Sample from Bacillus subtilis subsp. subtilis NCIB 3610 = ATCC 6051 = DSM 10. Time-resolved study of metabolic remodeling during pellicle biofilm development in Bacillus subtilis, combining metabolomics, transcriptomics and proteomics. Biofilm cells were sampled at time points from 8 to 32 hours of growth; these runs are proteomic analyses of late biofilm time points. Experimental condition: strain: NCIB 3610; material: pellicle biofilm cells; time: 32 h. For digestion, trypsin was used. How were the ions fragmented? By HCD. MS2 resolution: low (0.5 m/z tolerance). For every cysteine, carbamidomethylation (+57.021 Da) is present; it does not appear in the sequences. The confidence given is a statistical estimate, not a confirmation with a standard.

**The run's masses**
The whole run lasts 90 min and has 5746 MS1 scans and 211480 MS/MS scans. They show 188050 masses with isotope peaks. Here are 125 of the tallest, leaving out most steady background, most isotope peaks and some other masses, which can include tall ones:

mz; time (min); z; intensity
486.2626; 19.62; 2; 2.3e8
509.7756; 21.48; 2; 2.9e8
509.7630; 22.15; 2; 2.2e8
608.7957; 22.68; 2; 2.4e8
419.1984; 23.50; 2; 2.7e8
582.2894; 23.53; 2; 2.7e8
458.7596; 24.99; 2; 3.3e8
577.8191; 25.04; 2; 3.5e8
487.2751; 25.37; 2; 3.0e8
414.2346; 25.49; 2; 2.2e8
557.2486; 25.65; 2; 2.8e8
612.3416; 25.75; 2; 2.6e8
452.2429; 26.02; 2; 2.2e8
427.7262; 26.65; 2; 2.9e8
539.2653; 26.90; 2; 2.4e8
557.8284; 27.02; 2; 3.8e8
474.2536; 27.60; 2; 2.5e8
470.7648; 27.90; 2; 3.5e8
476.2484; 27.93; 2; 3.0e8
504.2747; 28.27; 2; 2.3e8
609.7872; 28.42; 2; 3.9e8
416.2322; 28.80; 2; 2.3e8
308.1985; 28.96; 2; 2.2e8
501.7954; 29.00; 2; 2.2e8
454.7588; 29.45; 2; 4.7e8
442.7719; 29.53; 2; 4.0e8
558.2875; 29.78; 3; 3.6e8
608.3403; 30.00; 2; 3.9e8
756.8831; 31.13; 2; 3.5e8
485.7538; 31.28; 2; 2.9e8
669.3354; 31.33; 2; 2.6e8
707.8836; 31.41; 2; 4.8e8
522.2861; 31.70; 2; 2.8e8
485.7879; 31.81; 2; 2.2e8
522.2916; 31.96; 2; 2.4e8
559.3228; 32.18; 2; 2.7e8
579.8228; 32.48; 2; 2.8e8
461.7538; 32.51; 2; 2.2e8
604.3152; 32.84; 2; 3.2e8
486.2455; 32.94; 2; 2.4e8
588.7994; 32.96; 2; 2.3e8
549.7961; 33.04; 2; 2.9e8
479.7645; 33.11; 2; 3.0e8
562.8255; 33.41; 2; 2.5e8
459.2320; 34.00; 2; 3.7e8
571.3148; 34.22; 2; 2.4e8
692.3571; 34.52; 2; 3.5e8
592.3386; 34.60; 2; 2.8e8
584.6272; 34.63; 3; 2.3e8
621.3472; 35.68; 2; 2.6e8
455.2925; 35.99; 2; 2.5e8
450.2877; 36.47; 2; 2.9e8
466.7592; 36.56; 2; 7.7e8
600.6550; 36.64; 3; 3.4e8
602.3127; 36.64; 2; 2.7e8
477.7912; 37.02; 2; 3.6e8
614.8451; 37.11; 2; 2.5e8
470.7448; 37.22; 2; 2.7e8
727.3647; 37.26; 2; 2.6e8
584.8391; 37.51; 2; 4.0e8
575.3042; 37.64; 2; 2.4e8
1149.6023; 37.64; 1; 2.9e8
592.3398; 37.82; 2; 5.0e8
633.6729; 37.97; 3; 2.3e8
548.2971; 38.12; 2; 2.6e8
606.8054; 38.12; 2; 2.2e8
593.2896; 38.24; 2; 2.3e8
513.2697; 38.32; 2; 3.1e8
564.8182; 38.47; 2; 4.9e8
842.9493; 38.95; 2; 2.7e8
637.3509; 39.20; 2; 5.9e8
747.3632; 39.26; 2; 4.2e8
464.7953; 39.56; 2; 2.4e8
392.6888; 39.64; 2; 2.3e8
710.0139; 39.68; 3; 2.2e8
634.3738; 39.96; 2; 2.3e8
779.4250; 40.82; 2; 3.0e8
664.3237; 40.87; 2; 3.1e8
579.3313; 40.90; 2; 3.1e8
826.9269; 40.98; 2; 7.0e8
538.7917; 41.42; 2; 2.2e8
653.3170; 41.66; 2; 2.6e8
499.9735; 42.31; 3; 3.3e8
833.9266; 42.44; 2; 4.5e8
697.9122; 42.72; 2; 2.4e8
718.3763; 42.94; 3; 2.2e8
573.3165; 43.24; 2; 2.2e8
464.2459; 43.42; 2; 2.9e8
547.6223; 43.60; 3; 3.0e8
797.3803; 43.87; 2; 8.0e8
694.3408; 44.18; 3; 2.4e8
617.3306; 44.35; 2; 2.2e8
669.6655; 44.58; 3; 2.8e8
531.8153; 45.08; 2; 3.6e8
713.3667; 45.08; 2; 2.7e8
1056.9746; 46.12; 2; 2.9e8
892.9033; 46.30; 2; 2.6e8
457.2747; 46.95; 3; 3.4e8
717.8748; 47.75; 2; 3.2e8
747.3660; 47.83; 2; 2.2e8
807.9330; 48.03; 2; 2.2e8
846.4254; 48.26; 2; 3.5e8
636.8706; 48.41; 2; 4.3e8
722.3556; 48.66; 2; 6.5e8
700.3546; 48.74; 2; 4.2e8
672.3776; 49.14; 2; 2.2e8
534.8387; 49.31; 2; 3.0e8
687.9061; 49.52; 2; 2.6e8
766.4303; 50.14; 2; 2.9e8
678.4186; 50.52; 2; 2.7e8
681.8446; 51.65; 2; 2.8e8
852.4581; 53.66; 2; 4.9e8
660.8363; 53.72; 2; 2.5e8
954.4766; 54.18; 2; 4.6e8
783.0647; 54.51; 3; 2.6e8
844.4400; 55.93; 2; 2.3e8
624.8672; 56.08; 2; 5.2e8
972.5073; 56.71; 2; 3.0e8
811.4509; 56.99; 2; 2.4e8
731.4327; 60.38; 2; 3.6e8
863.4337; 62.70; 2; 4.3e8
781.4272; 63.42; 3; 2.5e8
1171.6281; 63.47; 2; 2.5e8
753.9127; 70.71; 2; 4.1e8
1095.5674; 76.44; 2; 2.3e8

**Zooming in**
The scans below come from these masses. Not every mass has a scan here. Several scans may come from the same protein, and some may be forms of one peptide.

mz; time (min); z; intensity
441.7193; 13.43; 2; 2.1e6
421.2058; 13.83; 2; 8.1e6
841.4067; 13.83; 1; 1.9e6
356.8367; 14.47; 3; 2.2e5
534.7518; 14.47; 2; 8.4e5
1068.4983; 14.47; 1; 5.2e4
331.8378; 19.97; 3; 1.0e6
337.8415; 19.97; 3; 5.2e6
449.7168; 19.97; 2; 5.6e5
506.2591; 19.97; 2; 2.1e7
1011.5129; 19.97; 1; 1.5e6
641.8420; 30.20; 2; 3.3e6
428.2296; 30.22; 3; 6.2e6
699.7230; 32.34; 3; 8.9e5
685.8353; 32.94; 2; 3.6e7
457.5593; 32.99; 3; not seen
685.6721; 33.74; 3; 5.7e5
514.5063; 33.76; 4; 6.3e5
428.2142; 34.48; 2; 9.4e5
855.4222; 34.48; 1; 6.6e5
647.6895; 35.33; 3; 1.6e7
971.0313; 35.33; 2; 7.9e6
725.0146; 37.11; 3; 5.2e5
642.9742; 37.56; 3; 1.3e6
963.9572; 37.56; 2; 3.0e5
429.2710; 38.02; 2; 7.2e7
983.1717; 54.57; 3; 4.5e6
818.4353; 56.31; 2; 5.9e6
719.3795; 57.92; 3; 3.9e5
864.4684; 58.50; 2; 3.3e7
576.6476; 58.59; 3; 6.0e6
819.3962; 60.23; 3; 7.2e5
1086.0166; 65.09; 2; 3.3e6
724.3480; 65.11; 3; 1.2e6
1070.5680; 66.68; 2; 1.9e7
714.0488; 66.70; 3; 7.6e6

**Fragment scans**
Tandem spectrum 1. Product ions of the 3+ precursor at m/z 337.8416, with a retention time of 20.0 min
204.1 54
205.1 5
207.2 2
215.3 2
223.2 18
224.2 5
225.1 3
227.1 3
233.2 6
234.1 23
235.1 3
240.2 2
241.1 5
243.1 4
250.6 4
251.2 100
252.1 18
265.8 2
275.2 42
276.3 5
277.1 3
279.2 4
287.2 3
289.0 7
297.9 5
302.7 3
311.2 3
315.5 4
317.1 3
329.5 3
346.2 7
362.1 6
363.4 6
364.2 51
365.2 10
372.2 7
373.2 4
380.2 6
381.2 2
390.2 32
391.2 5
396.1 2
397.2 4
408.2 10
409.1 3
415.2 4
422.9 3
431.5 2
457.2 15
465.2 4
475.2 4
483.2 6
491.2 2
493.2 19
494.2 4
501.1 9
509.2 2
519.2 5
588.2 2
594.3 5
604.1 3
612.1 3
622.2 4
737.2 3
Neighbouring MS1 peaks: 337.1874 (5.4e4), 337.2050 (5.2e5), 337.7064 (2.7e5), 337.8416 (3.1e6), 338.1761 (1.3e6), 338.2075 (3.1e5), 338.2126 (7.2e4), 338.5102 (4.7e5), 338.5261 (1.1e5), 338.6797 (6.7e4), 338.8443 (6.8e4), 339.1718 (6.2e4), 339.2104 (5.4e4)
Sequences that fit: {"LHLEEDAGK": 0.99}
Annotation: 204.1 y2, 275.2 y3, 390.2 y4, 519.2 y5, 251.2 b2, 364.2 b3, 493.2 b4, 233.2 b2-H2O, 234.1 b2-NH3, 223.2 a2, 365.2 b3 isotope, 391.2 y4 isotope, 494.2 b4 isotope

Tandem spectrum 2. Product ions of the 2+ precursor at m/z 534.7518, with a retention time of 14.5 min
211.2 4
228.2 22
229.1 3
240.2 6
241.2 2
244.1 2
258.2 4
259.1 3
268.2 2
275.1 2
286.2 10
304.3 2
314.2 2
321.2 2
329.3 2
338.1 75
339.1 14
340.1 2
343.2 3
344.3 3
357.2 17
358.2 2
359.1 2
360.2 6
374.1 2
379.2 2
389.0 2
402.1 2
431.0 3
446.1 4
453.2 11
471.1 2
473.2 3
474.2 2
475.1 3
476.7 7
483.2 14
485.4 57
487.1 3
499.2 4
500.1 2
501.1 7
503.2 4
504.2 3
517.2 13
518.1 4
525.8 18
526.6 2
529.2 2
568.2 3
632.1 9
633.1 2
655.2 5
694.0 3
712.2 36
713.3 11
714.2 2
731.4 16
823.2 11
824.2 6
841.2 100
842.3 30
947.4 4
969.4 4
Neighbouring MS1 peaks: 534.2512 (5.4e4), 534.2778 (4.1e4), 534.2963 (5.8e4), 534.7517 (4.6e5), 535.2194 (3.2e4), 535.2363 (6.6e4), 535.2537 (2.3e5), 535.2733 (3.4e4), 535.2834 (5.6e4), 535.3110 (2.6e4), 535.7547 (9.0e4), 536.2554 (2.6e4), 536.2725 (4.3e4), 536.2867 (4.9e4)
Sequences that fit: {"VKEGSDDYR": 0.99}
Annotation: 338.1 y2, 453.2 y3, 568.2 y4, 655.2 y5, 712.2 y6, 841.2 y7, 969.4 y8, 485.4 y8++, 228.2 b2, 357.2 b3, 731.4 b7, 321.2 y2-NH3, 211.2 b2-NH3, 483.2 b5-H2O, 525.8 precursor-H2O++, 358.2 b3 isotope, 842.3 y7 isotope

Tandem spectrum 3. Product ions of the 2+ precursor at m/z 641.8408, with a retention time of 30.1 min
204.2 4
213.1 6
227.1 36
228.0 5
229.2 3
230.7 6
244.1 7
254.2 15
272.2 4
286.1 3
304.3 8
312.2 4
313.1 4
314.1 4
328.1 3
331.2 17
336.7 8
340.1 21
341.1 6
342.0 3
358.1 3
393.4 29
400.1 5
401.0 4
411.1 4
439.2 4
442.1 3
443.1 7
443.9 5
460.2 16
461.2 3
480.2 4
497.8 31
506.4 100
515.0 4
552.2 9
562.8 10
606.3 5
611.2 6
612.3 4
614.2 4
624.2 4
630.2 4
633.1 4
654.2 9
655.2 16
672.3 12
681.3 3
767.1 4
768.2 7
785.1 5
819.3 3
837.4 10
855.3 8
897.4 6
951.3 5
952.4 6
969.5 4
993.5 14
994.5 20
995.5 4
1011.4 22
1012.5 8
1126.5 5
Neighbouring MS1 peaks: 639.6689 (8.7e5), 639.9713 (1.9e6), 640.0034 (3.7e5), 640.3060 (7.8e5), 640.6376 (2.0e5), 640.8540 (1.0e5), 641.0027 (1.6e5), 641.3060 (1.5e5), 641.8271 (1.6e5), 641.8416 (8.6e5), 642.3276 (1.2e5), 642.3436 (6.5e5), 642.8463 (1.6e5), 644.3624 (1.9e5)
Sequences that fit: {"ASIPELPDERR": 0.99}
Annotation: 331.2 y2, 460.2 y3, 672.3 y5, 393.4 y6++, 1011.4 y8, 506.4 y8++, 562.8 y9++, 272.2 b3, 611.2 b6, 952.4 b9, 313.1 y2-H2O, 442.1 y3-H2O, 443.1 y3-NH3, 654.2 y5-H2O, 655.2 y5-NH3, 897.4 y7-NH3, 993.5 y8-H2O, 994.5 y8-NH3, 254.2 b3-H2O, 480.2 b5-H2O, 244.1 a3, 461.2 y3 isotope, 995.5 y8-NH3 isotope, 1012.5 y8 isotope

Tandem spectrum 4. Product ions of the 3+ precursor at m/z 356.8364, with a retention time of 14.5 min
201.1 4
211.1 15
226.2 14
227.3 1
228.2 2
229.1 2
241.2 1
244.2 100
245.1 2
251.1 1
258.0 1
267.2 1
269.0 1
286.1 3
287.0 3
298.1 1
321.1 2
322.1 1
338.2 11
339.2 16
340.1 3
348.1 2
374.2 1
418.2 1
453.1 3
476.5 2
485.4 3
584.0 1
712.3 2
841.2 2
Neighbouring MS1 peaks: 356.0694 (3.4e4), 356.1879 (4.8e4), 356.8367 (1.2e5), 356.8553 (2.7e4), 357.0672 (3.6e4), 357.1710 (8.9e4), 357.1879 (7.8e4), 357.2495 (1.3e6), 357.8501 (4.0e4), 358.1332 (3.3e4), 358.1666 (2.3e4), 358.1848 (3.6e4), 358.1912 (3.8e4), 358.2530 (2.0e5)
The same neutral mass as scan 2, in a different charge state and at about the same time. Recurring here: scan 2's y2, y3, y6, y7 and y8++.
Sequences that fit: {"VKEGSDDYR": 0.99}
Annotation: 338.2 y2, 453.1 y3, 712.3 y6, 841.2 y7, 485.4 y8++, 211.1 b2-NH3, 339.2 b3-H2O

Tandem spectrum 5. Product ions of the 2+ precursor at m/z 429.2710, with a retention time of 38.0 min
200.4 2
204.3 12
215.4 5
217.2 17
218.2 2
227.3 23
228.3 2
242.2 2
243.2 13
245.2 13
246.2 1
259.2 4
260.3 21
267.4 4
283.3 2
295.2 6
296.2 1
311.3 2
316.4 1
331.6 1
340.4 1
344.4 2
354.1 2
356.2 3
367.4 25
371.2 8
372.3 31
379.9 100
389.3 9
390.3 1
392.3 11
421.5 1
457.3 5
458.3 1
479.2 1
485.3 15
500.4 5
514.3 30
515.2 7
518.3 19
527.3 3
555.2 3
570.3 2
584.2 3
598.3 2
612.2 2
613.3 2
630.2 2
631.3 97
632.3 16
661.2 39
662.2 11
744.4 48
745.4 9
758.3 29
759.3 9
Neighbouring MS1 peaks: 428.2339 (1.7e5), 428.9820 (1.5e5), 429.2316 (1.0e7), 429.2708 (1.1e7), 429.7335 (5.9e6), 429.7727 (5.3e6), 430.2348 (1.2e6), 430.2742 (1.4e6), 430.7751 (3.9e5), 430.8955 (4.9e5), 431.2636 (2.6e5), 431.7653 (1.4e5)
Sequences that fit: {"ILLEEIK": 0.55, "LILEELK": 0.25}
Annotation for the leading candidate: 260.3 y2, 389.3 y3, 518.3 y4, 631.3 y5, 744.4 y6, 227.3 b2, 243.2 y2-NH3, 371.2 y3-H2O, 500.4 y4-H2O, 390.3 y3 isotope, 632.3 y5 isotope, 745.4 y6 isotope

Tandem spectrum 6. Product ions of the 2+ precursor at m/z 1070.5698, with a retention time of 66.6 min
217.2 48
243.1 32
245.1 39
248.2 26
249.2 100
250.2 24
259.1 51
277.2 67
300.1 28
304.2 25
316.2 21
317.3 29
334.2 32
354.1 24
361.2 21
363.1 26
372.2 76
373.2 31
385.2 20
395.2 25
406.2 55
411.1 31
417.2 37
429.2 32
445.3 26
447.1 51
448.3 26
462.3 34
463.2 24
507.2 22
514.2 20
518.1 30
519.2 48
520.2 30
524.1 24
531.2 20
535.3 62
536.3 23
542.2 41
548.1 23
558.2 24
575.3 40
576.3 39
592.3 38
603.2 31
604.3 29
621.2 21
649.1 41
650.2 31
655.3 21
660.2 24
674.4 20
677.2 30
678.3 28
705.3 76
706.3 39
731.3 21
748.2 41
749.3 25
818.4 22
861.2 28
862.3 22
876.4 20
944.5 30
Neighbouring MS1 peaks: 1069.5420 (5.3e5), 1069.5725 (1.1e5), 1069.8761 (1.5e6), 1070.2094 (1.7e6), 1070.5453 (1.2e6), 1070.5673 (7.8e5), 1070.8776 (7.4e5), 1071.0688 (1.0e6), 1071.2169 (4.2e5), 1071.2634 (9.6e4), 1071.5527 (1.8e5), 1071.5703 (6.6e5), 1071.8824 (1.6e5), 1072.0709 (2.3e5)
Sequences that fit: {"YIEELGLPAYDAMVLTLTK": 0.99}
Annotation: 248.2 y2, 361.2 y3, 462.3 y4, 575.3 y5, 674.4 y6, 876.4 y8, 277.2 b2, 406.2 b3, 535.3 b4, 705.3 b6, 818.4 b7, 445.3 y4-NH3, 259.1 b2-H2O, 249.2 a2, 507.2 a4, 536.3 b4 isotope, 706.3 b6 isotope

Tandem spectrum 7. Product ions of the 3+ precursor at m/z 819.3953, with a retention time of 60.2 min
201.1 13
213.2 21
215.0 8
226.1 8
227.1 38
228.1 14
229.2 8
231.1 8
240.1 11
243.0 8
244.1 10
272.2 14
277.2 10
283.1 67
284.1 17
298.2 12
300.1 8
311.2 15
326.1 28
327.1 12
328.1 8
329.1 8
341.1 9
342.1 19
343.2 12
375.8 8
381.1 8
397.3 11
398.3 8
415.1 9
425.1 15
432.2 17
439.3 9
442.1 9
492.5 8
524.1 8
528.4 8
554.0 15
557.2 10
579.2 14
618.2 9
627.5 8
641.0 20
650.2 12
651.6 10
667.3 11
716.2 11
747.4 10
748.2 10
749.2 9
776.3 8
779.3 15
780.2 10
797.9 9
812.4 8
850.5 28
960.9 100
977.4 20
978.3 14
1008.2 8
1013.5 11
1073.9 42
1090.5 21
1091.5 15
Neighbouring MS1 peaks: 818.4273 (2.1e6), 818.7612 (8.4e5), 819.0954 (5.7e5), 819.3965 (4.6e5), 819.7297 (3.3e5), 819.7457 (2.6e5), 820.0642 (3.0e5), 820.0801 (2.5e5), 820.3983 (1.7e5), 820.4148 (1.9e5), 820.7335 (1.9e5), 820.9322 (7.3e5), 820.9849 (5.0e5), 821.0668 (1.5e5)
Sequences that fit: {"YFPEPDLVELYIDDEWKER": 0.99}
Annotation: 432.2 y3, 747.4 y5, 977.4 y7, 627.5 y9++, 960.9 y15++, 1073.9 y17++, 311.2 b2, 283.1 a2, 618.2 y4 or y9-H2O++, 797.9 y12++ or b13++, 1090.5 y8 or b9, 978.3 y7 isotope

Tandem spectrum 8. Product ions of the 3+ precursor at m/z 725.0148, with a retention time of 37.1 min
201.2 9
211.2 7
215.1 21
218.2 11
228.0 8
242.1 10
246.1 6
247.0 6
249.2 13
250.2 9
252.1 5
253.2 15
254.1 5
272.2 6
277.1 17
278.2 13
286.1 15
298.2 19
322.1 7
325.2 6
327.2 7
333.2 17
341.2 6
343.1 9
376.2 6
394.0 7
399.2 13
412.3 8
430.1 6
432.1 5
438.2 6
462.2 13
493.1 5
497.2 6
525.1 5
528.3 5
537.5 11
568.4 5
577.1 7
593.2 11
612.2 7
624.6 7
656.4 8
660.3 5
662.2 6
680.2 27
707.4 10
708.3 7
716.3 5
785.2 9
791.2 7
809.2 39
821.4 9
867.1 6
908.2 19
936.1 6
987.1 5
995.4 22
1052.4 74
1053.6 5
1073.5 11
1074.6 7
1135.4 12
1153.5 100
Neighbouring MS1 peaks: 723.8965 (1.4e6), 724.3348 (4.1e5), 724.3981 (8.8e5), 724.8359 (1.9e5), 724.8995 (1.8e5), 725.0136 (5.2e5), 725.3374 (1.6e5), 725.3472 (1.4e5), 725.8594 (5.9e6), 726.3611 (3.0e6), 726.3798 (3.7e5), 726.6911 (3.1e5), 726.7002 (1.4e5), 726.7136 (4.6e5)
Sequences that fit: unknown

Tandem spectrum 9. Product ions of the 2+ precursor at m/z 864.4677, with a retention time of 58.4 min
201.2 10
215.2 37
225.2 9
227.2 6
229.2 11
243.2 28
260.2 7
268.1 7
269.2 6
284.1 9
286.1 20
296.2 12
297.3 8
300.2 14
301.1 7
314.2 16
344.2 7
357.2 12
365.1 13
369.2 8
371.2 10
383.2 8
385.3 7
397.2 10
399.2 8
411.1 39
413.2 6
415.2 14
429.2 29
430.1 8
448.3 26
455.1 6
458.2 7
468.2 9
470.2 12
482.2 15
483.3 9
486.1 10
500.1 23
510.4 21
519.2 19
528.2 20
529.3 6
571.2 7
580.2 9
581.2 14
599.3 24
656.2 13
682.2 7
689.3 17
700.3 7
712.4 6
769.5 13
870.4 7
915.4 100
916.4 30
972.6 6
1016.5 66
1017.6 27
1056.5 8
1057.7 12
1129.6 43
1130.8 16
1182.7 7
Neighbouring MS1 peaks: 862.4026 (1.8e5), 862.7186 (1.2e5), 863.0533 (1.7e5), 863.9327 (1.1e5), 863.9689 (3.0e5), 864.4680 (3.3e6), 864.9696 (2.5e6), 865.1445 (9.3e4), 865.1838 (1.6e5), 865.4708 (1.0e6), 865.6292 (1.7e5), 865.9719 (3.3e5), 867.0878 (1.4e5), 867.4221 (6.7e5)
Sequences that fit: {"ELADVALTPEGLAGMIK": 0.99}
Annotation: 260.2 y2, 448.3 y4, 519.2 y5, 689.3 y7, 915.4 y9, 458.2 y9++, 1016.5 y10, 1129.6 y11, 314.2 b3, 429.2 b4, 528.2 b5, 599.3 b6, 712.4 b7, 1182.7 y12-H2O, 225.2 b2-H2O, 296.2 b3-H2O, 411.1 b4-H2O, 510.4 b5-H2O, 215.2 a2, 286.1 a3, 571.2 a6, 243.2 b2 or y2-NH3, 430.1 b4 isotope, 529.3 b5 isotope, 916.4 y9 isotope, 1017.6 y10 isotope, 1130.8 y11 isotope

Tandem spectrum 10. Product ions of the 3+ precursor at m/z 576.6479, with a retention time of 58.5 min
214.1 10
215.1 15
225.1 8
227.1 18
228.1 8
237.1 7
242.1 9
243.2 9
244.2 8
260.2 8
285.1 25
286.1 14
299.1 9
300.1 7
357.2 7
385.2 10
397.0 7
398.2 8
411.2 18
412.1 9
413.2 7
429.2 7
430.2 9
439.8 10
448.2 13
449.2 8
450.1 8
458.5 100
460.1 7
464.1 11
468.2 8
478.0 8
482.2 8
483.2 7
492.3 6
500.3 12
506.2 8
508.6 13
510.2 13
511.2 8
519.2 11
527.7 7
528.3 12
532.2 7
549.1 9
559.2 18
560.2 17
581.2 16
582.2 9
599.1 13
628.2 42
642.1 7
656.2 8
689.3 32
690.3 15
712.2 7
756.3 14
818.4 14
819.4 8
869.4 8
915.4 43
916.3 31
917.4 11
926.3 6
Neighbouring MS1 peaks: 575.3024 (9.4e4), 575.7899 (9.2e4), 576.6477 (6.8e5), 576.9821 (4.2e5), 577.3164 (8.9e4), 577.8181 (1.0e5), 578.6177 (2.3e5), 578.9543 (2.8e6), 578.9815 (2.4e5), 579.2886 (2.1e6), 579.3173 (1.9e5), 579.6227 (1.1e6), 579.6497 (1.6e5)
The same neutral mass as scan 9, at another charge and at about the same time. Shared peaks include that scan's b5, b6, y2, y4, y5, y7, y9 and y9++.
Sequences that fit: {"ELADVALTPEGLAGMIK": 0.99}
Annotation: 260.2 y2, 448.2 y4, 519.2 y5, 689.3 y7, 818.4 y8, 915.4 y9, 458.5 y9++, 508.6 y10++, 429.2 b4, 528.3 b5, 599.1 b6, 430.2 y4-H2O, 411.2 b4-H2O, 510.2 b5-H2O, 398.2 b8-H2O++, 215.1 a2 or b4++, 243.2 b2 or y2-NH3, 690.3 y7 isotope, 819.4 y8 isotope, 916.3 y9 isotope

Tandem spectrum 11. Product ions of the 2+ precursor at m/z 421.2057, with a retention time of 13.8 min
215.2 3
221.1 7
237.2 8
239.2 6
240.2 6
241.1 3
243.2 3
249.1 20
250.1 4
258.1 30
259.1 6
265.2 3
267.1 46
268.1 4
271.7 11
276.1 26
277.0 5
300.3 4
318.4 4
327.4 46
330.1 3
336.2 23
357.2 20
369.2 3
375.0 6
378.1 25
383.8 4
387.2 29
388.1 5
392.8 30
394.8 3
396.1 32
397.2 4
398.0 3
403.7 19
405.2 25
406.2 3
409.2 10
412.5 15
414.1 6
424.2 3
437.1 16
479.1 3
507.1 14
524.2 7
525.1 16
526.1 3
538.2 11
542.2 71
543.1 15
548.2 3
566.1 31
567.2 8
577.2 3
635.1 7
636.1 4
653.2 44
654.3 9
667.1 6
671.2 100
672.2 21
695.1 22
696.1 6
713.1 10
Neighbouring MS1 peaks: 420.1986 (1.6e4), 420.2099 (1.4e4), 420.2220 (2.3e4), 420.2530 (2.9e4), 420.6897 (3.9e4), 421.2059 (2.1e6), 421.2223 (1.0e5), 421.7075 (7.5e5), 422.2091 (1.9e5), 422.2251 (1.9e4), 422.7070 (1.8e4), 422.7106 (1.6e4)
Sequences that fit: {"GLEHEEK": 0.99}
Annotation: 276.1 y2, 405.2 y3, 542.2 y4, 271.7 y4++, 671.2 y5, 336.2 y5++, 392.8 y6++, 437.1 b4, 566.1 b5, 695.1 b6, 258.1 y2-H2O, 387.2 y3-H2O, 524.2 y4-H2O, 525.1 y4-NH3, 548.2 b5-H2O, 538.2 a5, 406.2 y3 isotope, 526.1 y4-NH3 isotope, 543.1 y4 isotope, 567.2 b5 isotope, 672.2 y5 isotope, 696.1 b6 isotope

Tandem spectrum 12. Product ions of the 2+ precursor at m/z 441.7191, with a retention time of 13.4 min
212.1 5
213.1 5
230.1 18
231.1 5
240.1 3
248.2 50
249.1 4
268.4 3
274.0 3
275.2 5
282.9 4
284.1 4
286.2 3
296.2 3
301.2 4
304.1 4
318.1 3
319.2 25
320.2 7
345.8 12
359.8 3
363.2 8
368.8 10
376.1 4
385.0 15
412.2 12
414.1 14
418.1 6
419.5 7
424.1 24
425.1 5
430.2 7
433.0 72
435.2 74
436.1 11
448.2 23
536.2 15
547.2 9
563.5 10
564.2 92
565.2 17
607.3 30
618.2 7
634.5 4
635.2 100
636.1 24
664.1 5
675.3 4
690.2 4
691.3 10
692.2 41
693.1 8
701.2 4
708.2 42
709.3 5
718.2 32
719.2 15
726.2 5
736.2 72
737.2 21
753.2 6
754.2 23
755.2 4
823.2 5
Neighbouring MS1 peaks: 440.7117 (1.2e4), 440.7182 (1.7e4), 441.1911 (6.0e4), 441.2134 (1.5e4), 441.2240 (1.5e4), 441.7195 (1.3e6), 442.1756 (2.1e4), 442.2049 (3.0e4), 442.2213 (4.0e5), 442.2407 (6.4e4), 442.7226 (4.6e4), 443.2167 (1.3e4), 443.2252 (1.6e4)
Sequences that fit: {"RYDEATK": 0.99}
Annotation: 248.2 y2, 319.2 y3, 448.2 y4, 726.2 y6, 435.2 b3, 564.2 b4, 635.2 b5, 736.2 b6, 368.8 b6++, 230.1 y2-H2O, 301.2 y3-H2O, 430.2 y4-H2O, 418.1 b3-NH3, 547.2 b4-NH3, 618.2 b5-NH3, 718.2 b6-H2O, 536.2 a4, 607.3 a5, 433.0 precursor-H2O++, 436.1 b3 isotope, 565.2 b4 isotope, 636.1 b5 isotope, 719.2 b6-H2O isotope, 737.2 b6 isotope

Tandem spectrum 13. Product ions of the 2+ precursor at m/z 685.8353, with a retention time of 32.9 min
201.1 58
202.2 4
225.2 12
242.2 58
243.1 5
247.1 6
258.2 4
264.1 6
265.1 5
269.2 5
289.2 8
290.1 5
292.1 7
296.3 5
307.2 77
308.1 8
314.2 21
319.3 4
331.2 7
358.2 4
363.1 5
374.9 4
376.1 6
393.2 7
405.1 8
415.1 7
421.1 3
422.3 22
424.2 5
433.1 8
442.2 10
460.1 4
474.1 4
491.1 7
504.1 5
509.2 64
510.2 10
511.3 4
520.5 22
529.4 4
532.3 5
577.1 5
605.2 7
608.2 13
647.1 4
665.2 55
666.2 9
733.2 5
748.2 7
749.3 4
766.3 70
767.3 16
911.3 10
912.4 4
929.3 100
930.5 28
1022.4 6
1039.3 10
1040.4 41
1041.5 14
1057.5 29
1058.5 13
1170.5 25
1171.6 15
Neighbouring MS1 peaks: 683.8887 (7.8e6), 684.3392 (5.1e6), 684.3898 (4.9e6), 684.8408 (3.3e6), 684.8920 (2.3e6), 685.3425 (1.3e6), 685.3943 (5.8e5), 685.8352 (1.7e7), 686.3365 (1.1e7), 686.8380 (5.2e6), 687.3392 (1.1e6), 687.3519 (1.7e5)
Sequences that fit: {"SIIQYTGVSDCK": 0.99}
Annotation: 307.2 y2, 422.3 y3, 509.2 y4, 608.2 y5, 665.2 y6, 766.3 y7, 929.3 y8, 1057.5 y9, 1170.5 y10, 201.1 b2, 314.2 b3, 442.2 b4, 605.2 b5, 289.2 y2-H2O, 405.1 y3-NH3, 491.1 y4-H2O, 748.2 y7-H2O, 911.3 y8-H2O, 1039.3 y9-H2O, 1040.4 y9-NH3, 424.2 b4-H2O, 510.2 y4 isotope, 666.2 y6 isotope, 767.3 y7 isotope, 930.5 y8 isotope, 1041.5 y9-NH3 isotope, 1058.5 y9 isotope, 1171.6 y10 isotope

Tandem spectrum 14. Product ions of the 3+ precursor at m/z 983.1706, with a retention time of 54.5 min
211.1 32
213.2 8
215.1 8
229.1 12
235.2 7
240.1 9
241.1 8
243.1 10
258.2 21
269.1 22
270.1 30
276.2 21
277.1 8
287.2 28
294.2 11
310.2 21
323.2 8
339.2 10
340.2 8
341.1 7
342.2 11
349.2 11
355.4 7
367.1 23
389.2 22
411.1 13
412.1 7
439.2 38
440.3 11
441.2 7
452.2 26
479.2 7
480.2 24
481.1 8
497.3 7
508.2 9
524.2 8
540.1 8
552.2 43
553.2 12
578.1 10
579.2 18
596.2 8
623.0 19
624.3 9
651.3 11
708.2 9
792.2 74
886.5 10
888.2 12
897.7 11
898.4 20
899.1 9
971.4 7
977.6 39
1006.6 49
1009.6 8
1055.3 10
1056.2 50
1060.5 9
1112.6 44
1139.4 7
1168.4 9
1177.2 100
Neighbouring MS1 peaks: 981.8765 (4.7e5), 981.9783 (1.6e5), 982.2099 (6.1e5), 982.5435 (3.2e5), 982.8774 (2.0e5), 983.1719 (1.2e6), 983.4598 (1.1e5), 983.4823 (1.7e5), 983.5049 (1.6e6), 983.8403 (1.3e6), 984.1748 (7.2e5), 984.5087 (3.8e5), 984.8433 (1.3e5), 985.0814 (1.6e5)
Sequences that fit: {"QGTPLVEIVSEPDIRTPEEAYAYLEK": 0.90}
Annotation: 276.2 y2, 389.2 y3, 552.2 y4, 792.2 y13++, 898.4 y15++, 1055.3 y18++, 287.2 b3, 497.3 b5, 596.2 b6, 258.2 y2-H2O, 269.1 b3-H2O, 270.1 b3-NH3, 367.1 b4-NH3, 479.2 b5-H2O, 480.2 b5-NH3, 977.6 precursor-H2O+++, 481.1 b5-NH3 isotope, 553.2 y4 isotope

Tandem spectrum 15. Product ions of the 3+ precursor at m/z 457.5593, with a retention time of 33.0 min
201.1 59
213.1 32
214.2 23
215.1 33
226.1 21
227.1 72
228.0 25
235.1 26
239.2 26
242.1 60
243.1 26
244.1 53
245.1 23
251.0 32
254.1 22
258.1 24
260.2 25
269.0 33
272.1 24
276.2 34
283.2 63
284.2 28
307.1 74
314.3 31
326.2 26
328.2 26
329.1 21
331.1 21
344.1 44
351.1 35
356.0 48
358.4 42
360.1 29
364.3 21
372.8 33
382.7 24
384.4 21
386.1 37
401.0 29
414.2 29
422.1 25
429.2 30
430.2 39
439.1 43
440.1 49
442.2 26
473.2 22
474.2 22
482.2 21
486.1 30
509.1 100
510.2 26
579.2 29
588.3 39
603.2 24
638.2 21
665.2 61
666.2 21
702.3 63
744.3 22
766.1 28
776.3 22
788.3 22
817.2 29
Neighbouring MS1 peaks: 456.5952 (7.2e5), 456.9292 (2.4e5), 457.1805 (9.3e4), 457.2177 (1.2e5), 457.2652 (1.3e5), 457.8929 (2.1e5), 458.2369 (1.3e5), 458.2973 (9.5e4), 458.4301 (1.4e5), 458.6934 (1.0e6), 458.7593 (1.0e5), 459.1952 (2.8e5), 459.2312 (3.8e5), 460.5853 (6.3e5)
Same neutral mass as scan 13, at another charge and at about the same time. Shared peaks include that scan's b2, b3, b4, y2, y3, y4 and y6.
Sequences that fit: {"SIIQYTGVSDCK": 0.99}
Annotation: 307.1 y2, 422.1 y3, 509.1 y4, 665.2 y6, 201.1 b2, 314.3 b3, 442.2 b4, 382.7 b7++, 414.2 a4, 510.2 y4 isotope, 666.2 y6 isotope

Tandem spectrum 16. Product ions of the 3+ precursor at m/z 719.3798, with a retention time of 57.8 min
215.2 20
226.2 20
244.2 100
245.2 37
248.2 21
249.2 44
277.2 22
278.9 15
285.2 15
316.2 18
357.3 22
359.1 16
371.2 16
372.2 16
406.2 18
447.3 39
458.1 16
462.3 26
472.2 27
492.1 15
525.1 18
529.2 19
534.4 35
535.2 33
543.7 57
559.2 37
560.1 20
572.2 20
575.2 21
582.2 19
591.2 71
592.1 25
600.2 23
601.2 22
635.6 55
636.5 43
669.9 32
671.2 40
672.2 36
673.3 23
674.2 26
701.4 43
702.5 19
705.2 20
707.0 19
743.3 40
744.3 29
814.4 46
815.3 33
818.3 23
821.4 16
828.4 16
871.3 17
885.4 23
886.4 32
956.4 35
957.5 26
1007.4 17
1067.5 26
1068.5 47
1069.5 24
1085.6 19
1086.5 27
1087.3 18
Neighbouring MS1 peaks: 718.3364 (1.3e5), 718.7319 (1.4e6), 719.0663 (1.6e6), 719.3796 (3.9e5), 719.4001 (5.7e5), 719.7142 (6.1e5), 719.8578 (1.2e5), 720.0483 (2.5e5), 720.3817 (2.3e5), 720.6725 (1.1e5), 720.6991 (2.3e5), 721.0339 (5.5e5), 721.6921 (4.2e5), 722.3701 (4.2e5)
Against scan 6, this peptide measures about 15.99 Da heavier. Shared peaks include that scan's b2, b3, b6, b7, y2 and y4.
Sequences that fit: {"YIEELGLPAYDAM[Oxidation]VLTLTK": 0.90}
Annotation: 248.2 y2, 462.3 y4, 821.4 y7, 1007.4 y9, 669.9 y12++, 277.2 b2, 406.2 b3, 705.2 b6, 818.3 b7, 249.2 a2, 575.2 y5 or b10++

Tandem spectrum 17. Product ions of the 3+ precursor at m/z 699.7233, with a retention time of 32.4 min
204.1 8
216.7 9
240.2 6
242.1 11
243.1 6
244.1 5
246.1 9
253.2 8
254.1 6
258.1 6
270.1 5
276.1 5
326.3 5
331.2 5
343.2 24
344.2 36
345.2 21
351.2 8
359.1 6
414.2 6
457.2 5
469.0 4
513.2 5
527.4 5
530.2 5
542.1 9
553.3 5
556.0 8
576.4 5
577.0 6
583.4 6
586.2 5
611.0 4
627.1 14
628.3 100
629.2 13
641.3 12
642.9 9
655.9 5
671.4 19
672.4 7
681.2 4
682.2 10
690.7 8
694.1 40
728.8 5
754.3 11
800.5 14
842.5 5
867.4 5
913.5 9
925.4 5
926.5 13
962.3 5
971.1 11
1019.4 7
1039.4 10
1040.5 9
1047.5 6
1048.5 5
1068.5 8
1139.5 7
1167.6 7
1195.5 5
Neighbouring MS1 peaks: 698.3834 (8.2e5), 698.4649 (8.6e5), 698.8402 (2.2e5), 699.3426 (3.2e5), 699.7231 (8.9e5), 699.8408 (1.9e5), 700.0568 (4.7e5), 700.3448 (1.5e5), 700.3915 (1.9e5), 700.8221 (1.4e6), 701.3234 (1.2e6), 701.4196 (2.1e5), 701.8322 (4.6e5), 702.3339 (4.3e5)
Sequences that fit: {"RQEQVLLSGGVIQQETRR": 0.99}
Annotation: 331.2 y2, 216.7 y3++, 728.8 y13++, 842.5 y15++, 971.1 y17++, 542.1 b4, 641.3 b5, 754.3 b6, 867.4 b7, 1068.5 b10, 1167.6 b11, 671.4 y5-H2O, 913.5 y7-NH3, 926.5 a8

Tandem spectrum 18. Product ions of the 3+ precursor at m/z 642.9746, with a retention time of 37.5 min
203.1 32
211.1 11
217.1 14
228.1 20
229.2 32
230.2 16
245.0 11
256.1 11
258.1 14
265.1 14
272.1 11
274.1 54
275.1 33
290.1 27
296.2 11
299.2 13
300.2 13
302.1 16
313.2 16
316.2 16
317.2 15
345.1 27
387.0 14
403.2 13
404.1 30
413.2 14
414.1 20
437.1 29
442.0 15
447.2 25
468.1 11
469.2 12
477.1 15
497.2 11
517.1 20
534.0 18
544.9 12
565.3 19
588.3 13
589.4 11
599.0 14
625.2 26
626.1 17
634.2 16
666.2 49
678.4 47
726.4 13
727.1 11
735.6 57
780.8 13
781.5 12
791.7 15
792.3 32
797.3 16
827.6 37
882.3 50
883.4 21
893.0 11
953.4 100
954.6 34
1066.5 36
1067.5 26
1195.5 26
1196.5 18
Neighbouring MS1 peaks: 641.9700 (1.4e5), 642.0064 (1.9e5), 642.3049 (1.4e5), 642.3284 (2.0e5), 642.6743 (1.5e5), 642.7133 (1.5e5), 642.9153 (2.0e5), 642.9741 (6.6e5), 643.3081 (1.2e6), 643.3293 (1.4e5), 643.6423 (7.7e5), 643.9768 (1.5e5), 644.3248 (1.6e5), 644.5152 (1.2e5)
Sequences that fit: {"AAMALNCEIATDTKFDR": 0.99}
Annotation: 290.1 y2, 437.1 y3, 565.3 y4, 666.2 y5, 882.3 y7, 953.4 y8, 477.1 y8++, 1066.5 y9, 534.0 y9++, 1195.5 y10, 678.4 y11++, 735.6 y12++, 792.3 y13++, 827.6 y14++, 893.0 y15++, 274.1 b3, 345.1 b4, 272.1 y2-H2O, 726.4 y12-H2O++, 256.1 b3-H2O, 883.4 y7 isotope, 954.6 y8 isotope, 1067.5 y9 isotope, 1196.5 y10 isotope

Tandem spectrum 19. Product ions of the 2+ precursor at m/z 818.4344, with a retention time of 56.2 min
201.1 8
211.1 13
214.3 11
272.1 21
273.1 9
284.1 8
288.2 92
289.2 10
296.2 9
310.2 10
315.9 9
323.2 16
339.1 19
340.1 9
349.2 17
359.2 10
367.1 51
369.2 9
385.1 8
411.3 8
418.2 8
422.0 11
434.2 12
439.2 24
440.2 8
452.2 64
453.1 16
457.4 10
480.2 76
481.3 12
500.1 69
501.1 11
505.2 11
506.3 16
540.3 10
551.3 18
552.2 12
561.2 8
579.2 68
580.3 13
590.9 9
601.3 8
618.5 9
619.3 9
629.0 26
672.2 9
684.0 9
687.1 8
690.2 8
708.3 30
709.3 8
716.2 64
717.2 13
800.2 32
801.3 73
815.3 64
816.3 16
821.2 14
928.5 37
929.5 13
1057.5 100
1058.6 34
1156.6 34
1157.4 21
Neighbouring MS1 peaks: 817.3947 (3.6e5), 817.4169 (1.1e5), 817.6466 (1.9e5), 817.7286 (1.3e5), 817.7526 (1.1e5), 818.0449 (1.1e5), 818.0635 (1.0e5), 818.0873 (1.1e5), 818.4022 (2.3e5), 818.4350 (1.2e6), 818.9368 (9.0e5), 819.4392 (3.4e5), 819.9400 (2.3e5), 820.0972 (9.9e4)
Sequences that fit: {"[Gln->pyro-Glu]-QGTPLVEIVSEPDIR": 0.99}
Annotation: 288.2 y2, 500.1 y4, 716.2 y6, 815.3 y7, 928.5 y8, 1057.5 y9, 1156.6 y10, 684.0 y12++, 367.1 b4, 480.2 b5, 579.2 b6, 708.3 b7, 821.2 b8, 385.1 y3-H2O, 349.2 b4-H2O, 561.2 b6-H2O, 690.2 b7-H2O, 339.1 a4, 452.2 a5, 551.3 a6, 481.3 b5 isotope, 501.1 y4 isotope, 580.3 b6 isotope, 709.3 b7 isotope, 717.2 y6 isotope, 816.3 y7 isotope, 929.5 y8 isotope, 1058.6 y9 isotope, 1157.4 y10 isotope

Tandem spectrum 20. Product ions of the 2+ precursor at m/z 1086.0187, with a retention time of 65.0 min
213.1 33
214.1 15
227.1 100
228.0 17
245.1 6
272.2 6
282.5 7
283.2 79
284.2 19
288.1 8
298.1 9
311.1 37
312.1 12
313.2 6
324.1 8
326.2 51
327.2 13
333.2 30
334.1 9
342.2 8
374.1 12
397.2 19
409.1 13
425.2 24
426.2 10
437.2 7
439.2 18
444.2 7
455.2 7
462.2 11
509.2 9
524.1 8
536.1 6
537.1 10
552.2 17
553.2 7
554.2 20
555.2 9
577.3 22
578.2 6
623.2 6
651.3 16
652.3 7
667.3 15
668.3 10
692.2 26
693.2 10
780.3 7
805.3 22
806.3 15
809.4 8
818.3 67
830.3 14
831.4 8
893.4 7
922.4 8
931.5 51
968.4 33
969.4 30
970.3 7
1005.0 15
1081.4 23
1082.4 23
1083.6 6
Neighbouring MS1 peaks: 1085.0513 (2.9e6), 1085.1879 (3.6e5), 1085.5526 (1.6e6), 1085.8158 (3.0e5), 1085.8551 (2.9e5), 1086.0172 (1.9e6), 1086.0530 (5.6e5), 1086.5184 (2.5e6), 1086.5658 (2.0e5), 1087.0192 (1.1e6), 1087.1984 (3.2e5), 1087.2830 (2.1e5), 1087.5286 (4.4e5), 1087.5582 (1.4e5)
Against scan 7, this peptide measures about 285.14 Da lighter. The peaks in common include that scan's b2. Moved by the same mass, divided by the ion's charge: that scan's y5 to 462.2 (y3 here), y7 to 692.2 (y5 here), y15++ to 818.3 (y13++ here).
Sequences that fit: {"YFPEPDLVELYIDDEWK": 0.98}
Annotation: 333.2 y2, 462.2 y3, 577.3 y4, 692.2 y5, 805.3 y6, 968.4 y7, 1081.4 y8, 818.3 y13++, 311.1 b2, 537.1 b4, 444.2 y3-H2O, 283.2 a2, 509.2 a4, 578.2 y4 isotope, 693.2 y5 isotope

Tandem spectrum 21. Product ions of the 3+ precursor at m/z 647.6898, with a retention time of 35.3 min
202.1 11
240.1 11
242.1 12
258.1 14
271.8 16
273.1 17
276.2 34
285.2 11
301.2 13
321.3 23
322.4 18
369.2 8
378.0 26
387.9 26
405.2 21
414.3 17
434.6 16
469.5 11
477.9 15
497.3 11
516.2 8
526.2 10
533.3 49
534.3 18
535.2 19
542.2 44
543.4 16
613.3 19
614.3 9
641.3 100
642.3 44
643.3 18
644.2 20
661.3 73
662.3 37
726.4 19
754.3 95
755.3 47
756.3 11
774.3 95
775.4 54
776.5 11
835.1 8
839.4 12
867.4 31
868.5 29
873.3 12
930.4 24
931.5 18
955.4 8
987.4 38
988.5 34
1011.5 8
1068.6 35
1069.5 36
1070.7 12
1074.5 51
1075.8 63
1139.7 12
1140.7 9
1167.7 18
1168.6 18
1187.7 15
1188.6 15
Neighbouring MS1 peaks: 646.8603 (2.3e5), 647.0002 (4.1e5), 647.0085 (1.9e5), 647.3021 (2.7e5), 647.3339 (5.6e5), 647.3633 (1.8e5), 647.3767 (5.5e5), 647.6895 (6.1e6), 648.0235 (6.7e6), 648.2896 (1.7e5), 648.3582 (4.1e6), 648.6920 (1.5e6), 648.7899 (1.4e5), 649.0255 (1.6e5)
Compared with scan 17, this peptide measures about 156.10 Da lighter. Recurring here: that scan's b4, b6, b7, b10 and b11.
Sequences that fit: {"RQEQVLLSGGVIQQETR": 0.99}
Annotation: 276.2 y2, 405.2 y3, 533.3 y4, 661.3 y5, 774.3 y6, 873.3 y7, 930.4 y8, 987.4 y9, 1074.5 y10, 1187.7 y11, 285.2 b2, 414.3 b3, 542.2 b4, 271.8 b4++, 321.3 b5++, 754.3 b6, 867.4 b7, 477.9 b8++, 1011.5 b9, 1068.6 b10, 1167.7 b11, 258.1 y2-H2O, 644.2 y5-NH3, 497.3 b9-H2O++, 613.3 a5, 726.4 a6, 641.3 b5 or b12++, 534.3 y4 isotope, 543.4 b4 isotope, 662.3 y5 isotope, 755.3 b6 isotope, 775.4 y6 isotope, 931.5 y8 isotope

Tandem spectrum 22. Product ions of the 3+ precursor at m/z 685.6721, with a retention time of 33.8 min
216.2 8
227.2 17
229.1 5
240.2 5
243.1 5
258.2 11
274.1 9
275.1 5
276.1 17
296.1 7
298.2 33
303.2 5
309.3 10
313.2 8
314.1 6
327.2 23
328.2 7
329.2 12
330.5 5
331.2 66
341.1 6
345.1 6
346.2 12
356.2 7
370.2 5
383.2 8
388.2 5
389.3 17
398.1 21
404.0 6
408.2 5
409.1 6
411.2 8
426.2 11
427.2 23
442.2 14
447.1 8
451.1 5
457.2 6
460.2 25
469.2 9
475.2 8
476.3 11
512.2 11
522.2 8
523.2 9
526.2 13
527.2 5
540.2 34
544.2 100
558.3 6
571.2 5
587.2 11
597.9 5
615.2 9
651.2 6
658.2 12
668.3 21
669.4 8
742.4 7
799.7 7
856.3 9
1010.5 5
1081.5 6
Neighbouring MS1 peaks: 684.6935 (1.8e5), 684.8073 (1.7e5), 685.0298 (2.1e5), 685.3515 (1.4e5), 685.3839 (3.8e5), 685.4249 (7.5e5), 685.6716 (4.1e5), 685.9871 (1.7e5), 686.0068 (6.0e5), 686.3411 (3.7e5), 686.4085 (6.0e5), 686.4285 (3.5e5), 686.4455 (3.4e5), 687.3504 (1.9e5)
Relative to scan 18, the neutral mass is about 128.09 Da heavier. The peaks in common include that scan's b3 and b4. Moved by the same mass, divided by the ion's charge: that scan's y7 to 1010.5 (y8 here), y8 to 1081.5 (y9 here), y9++ to 597.9 (y10++ here), y11++ to 742.4 (y12++ here), y13++ to 856.3 (y14++ here).
Sequences that fit: {"AAMALNCEIATDTKFDRK": 0.90}
Annotation: 303.2 y2, 1010.5 y8, 1081.5 y9, 597.9 y10++, 442.2 y11+++, 742.4 y12++, 856.3 y14++, 274.1 b3, 345.1 b4, 523.2 b10++, 327.2 b4-H2O, 544.2 a6

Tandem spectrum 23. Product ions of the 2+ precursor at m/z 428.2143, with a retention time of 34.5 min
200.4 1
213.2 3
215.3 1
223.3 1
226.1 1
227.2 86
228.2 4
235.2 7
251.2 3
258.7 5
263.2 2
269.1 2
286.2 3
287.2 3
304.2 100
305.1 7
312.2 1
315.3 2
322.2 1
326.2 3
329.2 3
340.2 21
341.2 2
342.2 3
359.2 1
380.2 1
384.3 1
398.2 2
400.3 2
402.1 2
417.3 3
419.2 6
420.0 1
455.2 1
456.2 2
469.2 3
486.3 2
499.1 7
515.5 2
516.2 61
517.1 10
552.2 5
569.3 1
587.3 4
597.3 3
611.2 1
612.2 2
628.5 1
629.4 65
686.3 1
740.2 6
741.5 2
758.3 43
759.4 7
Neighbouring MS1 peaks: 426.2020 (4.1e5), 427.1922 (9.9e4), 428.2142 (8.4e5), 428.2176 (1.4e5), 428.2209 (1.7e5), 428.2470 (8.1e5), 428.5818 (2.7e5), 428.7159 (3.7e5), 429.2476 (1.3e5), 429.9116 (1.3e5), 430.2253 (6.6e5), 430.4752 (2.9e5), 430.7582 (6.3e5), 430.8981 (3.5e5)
Sequences that fit: {"PELPDER": 0.99}
Annotation: 304.2 y2, 516.2 y4, 258.7 y4++, 629.4 y5, 758.3 y6, 227.2 b2, 340.2 b3, 552.2 b5, 286.2 y2-H2O, 287.2 y2-NH3, 402.1 y3-NH3, 612.2 y5-NH3, 517.1 y4 isotope, 759.4 y6 isotope

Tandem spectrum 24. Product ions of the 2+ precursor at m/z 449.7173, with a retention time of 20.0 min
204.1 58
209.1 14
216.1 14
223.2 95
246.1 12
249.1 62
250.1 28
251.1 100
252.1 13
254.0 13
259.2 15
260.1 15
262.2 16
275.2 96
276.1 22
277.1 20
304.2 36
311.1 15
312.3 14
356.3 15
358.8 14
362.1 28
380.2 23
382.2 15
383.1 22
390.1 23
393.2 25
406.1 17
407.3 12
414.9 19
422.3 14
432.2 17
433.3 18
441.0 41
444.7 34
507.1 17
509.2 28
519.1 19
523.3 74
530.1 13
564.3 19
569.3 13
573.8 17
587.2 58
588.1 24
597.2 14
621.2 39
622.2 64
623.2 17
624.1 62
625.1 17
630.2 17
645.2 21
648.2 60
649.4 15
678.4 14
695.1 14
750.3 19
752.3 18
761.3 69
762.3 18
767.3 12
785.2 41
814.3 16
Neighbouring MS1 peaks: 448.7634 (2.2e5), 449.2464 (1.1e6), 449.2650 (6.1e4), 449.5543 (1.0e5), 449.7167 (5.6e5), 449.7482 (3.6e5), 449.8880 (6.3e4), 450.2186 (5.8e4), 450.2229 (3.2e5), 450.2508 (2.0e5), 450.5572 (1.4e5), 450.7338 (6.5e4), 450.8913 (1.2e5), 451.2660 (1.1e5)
Against scan 1, the neutral mass is about 113.08 Da lighter. The two peak together, so the shorter may have broken off the longer in the ion source. Shared peaks include that scan's y2, y3, y4 and y5. Shifted by that mass: that scan's b3 to 251.1 (b2 here), b4 to 380.2 (b3 here).
Sequences that fit: {"HLEEDAGK": 0.99}
Annotation: 204.1 y2, 275.2 y3, 390.1 y4, 519.1 y5, 648.2 y6, 761.3 y7, 251.1 b2, 380.2 b3, 509.2 b4, 624.1 b5, 752.3 b7, 362.1 b3-H2O, 223.2 a2, 441.0 precursor-H2O++, 625.1 b5 isotope, 649.4 y6 isotope, 762.3 y7 isotope

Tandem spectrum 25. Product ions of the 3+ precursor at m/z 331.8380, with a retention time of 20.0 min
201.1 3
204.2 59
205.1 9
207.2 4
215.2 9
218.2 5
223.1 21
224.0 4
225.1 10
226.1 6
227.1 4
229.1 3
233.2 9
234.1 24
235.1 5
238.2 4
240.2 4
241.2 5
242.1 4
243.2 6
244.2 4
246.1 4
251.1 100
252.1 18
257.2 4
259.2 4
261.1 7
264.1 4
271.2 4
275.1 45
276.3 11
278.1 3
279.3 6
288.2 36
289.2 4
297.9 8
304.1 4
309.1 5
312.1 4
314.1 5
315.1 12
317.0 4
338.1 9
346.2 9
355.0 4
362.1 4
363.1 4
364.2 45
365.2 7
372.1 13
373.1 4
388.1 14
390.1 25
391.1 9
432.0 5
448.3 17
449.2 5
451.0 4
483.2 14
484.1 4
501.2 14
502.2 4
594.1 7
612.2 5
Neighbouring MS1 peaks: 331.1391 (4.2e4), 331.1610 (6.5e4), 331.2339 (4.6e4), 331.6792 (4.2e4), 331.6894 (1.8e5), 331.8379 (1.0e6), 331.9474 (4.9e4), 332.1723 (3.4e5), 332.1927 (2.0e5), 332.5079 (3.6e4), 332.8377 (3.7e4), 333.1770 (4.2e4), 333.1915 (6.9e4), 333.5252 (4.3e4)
Relative to scan 1, this peptide measures about 18.01 Da lighter. Recurring here: that scan's b3, y2, y3 and y4. Shifted by that mass: scan 1's y5 to 501.2.
Sequences that fit: {"LHLEE[Dehydrated]DAGK": 0.60, "LHLEED[Dehydrated]AGK": 0.15, "LHLE[Dehydrated]EDAGK": 0.10}
Annotation for the leading candidate: 204.2 y2, 275.1 y3, 390.1 y4, 501.2 y5, 364.2 b3, 483.2 y5-H2O, 233.2 b2-H2O, 346.2 b3-H2O, 223.1 a2, 251.1 b2 or y5++, 372.1 y7++ or y4-H2O, 365.2 b3 isotope, 391.1 y4 isotope, 502.2 y5 isotope

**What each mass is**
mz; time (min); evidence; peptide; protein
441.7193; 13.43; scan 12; RYDEATK; gatB
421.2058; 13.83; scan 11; GLEHEEK; gatB
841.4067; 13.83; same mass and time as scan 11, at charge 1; GLEHEEK; gatB
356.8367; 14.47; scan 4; VKEGSDDYR; gatB
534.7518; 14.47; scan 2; VKEGSDDYR; gatB
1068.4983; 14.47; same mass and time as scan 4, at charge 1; VKEGSDDYR; gatB
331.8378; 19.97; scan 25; LHLEE[Dehydrated]DAGK (site uncertain); gatB
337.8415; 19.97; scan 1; LHLEEDAGK; gatB
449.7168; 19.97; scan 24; HLEEDAGK; gatB
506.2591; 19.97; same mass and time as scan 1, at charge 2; LHLEEDAGK; gatB
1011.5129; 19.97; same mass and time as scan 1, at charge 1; LHLEEDAGK; gatB
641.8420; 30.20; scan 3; ASIPELPDERR; gatB
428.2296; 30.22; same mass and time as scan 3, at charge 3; ASIPELPDERR; gatB
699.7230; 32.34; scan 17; RQEQVLLSGGVIQQETRR; a variant or close relative of gatB
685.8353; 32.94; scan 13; SIIQYTGVSDCK; gatB
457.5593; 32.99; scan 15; SIIQYTGVSDCK; gatB
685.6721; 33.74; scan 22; AAMALNCEIATDTKFDRK; gatB
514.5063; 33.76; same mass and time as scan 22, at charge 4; AAMALNCEIATDTKFDRK; gatB
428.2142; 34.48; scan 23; PELPDER; gatB (or a close relative)
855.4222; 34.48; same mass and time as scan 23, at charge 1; PELPDER; gatB (or a close relative)
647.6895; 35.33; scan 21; RQEQVLLSGGVIQQETR; a variant or close relative of gatB
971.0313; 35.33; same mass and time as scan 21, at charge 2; RQEQVLLSGGVIQQETR; a variant or close relative of gatB
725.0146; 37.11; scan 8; unassigned; -
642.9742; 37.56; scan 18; AAMALNCEIATDTKFDR; gatB
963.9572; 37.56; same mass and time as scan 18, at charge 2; AAMALNCEIATDTKFDR; gatB
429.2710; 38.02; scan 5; ILLEEIK (uncertain); gatB (or a close relative), if the peptide is right
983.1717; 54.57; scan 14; QGTPLVEIVSEPDIRTPEEAYAYLEK; gatB
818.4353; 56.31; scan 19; [Gln->pyro-Glu]-QGTPLVEIVSEPDIR; gatB
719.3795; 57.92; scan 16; YIEELGLPAYDAM[Oxidation]VLTLTK; a variant or close relative of gatB
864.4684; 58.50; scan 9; ELADVALTPEGLAGMIK; gatB
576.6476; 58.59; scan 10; ELADVALTPEGLAGMIK; gatB
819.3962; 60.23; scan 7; YFPEPDLVELYIDDEWKER; gatB
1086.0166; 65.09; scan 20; YFPEPDLVELYIDDEWK; gatB
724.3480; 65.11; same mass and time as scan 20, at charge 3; YFPEPDLVELYIDDEWK; gatB
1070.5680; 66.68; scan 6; YIEELGLPAYDAMVLTLTK; a variant or close relative of gatB
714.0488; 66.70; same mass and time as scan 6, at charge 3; YIEELGLPAYDAMVLTLTK; a variant or close relative of gatB

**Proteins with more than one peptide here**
- Scans 1, 2, 3, 4, 6, 7, 9, 10, 11, 12, 13, 14, 15, 16, 17, 18, 19, 20, 21, 22, 23, 24 and 25: 18 peptides of Aspartyl/glutamyl-tRNA(Asn/Gln) amidotransferase subunit B (gatB, O30509) or of its close relatives. Scan 5 may belong here too.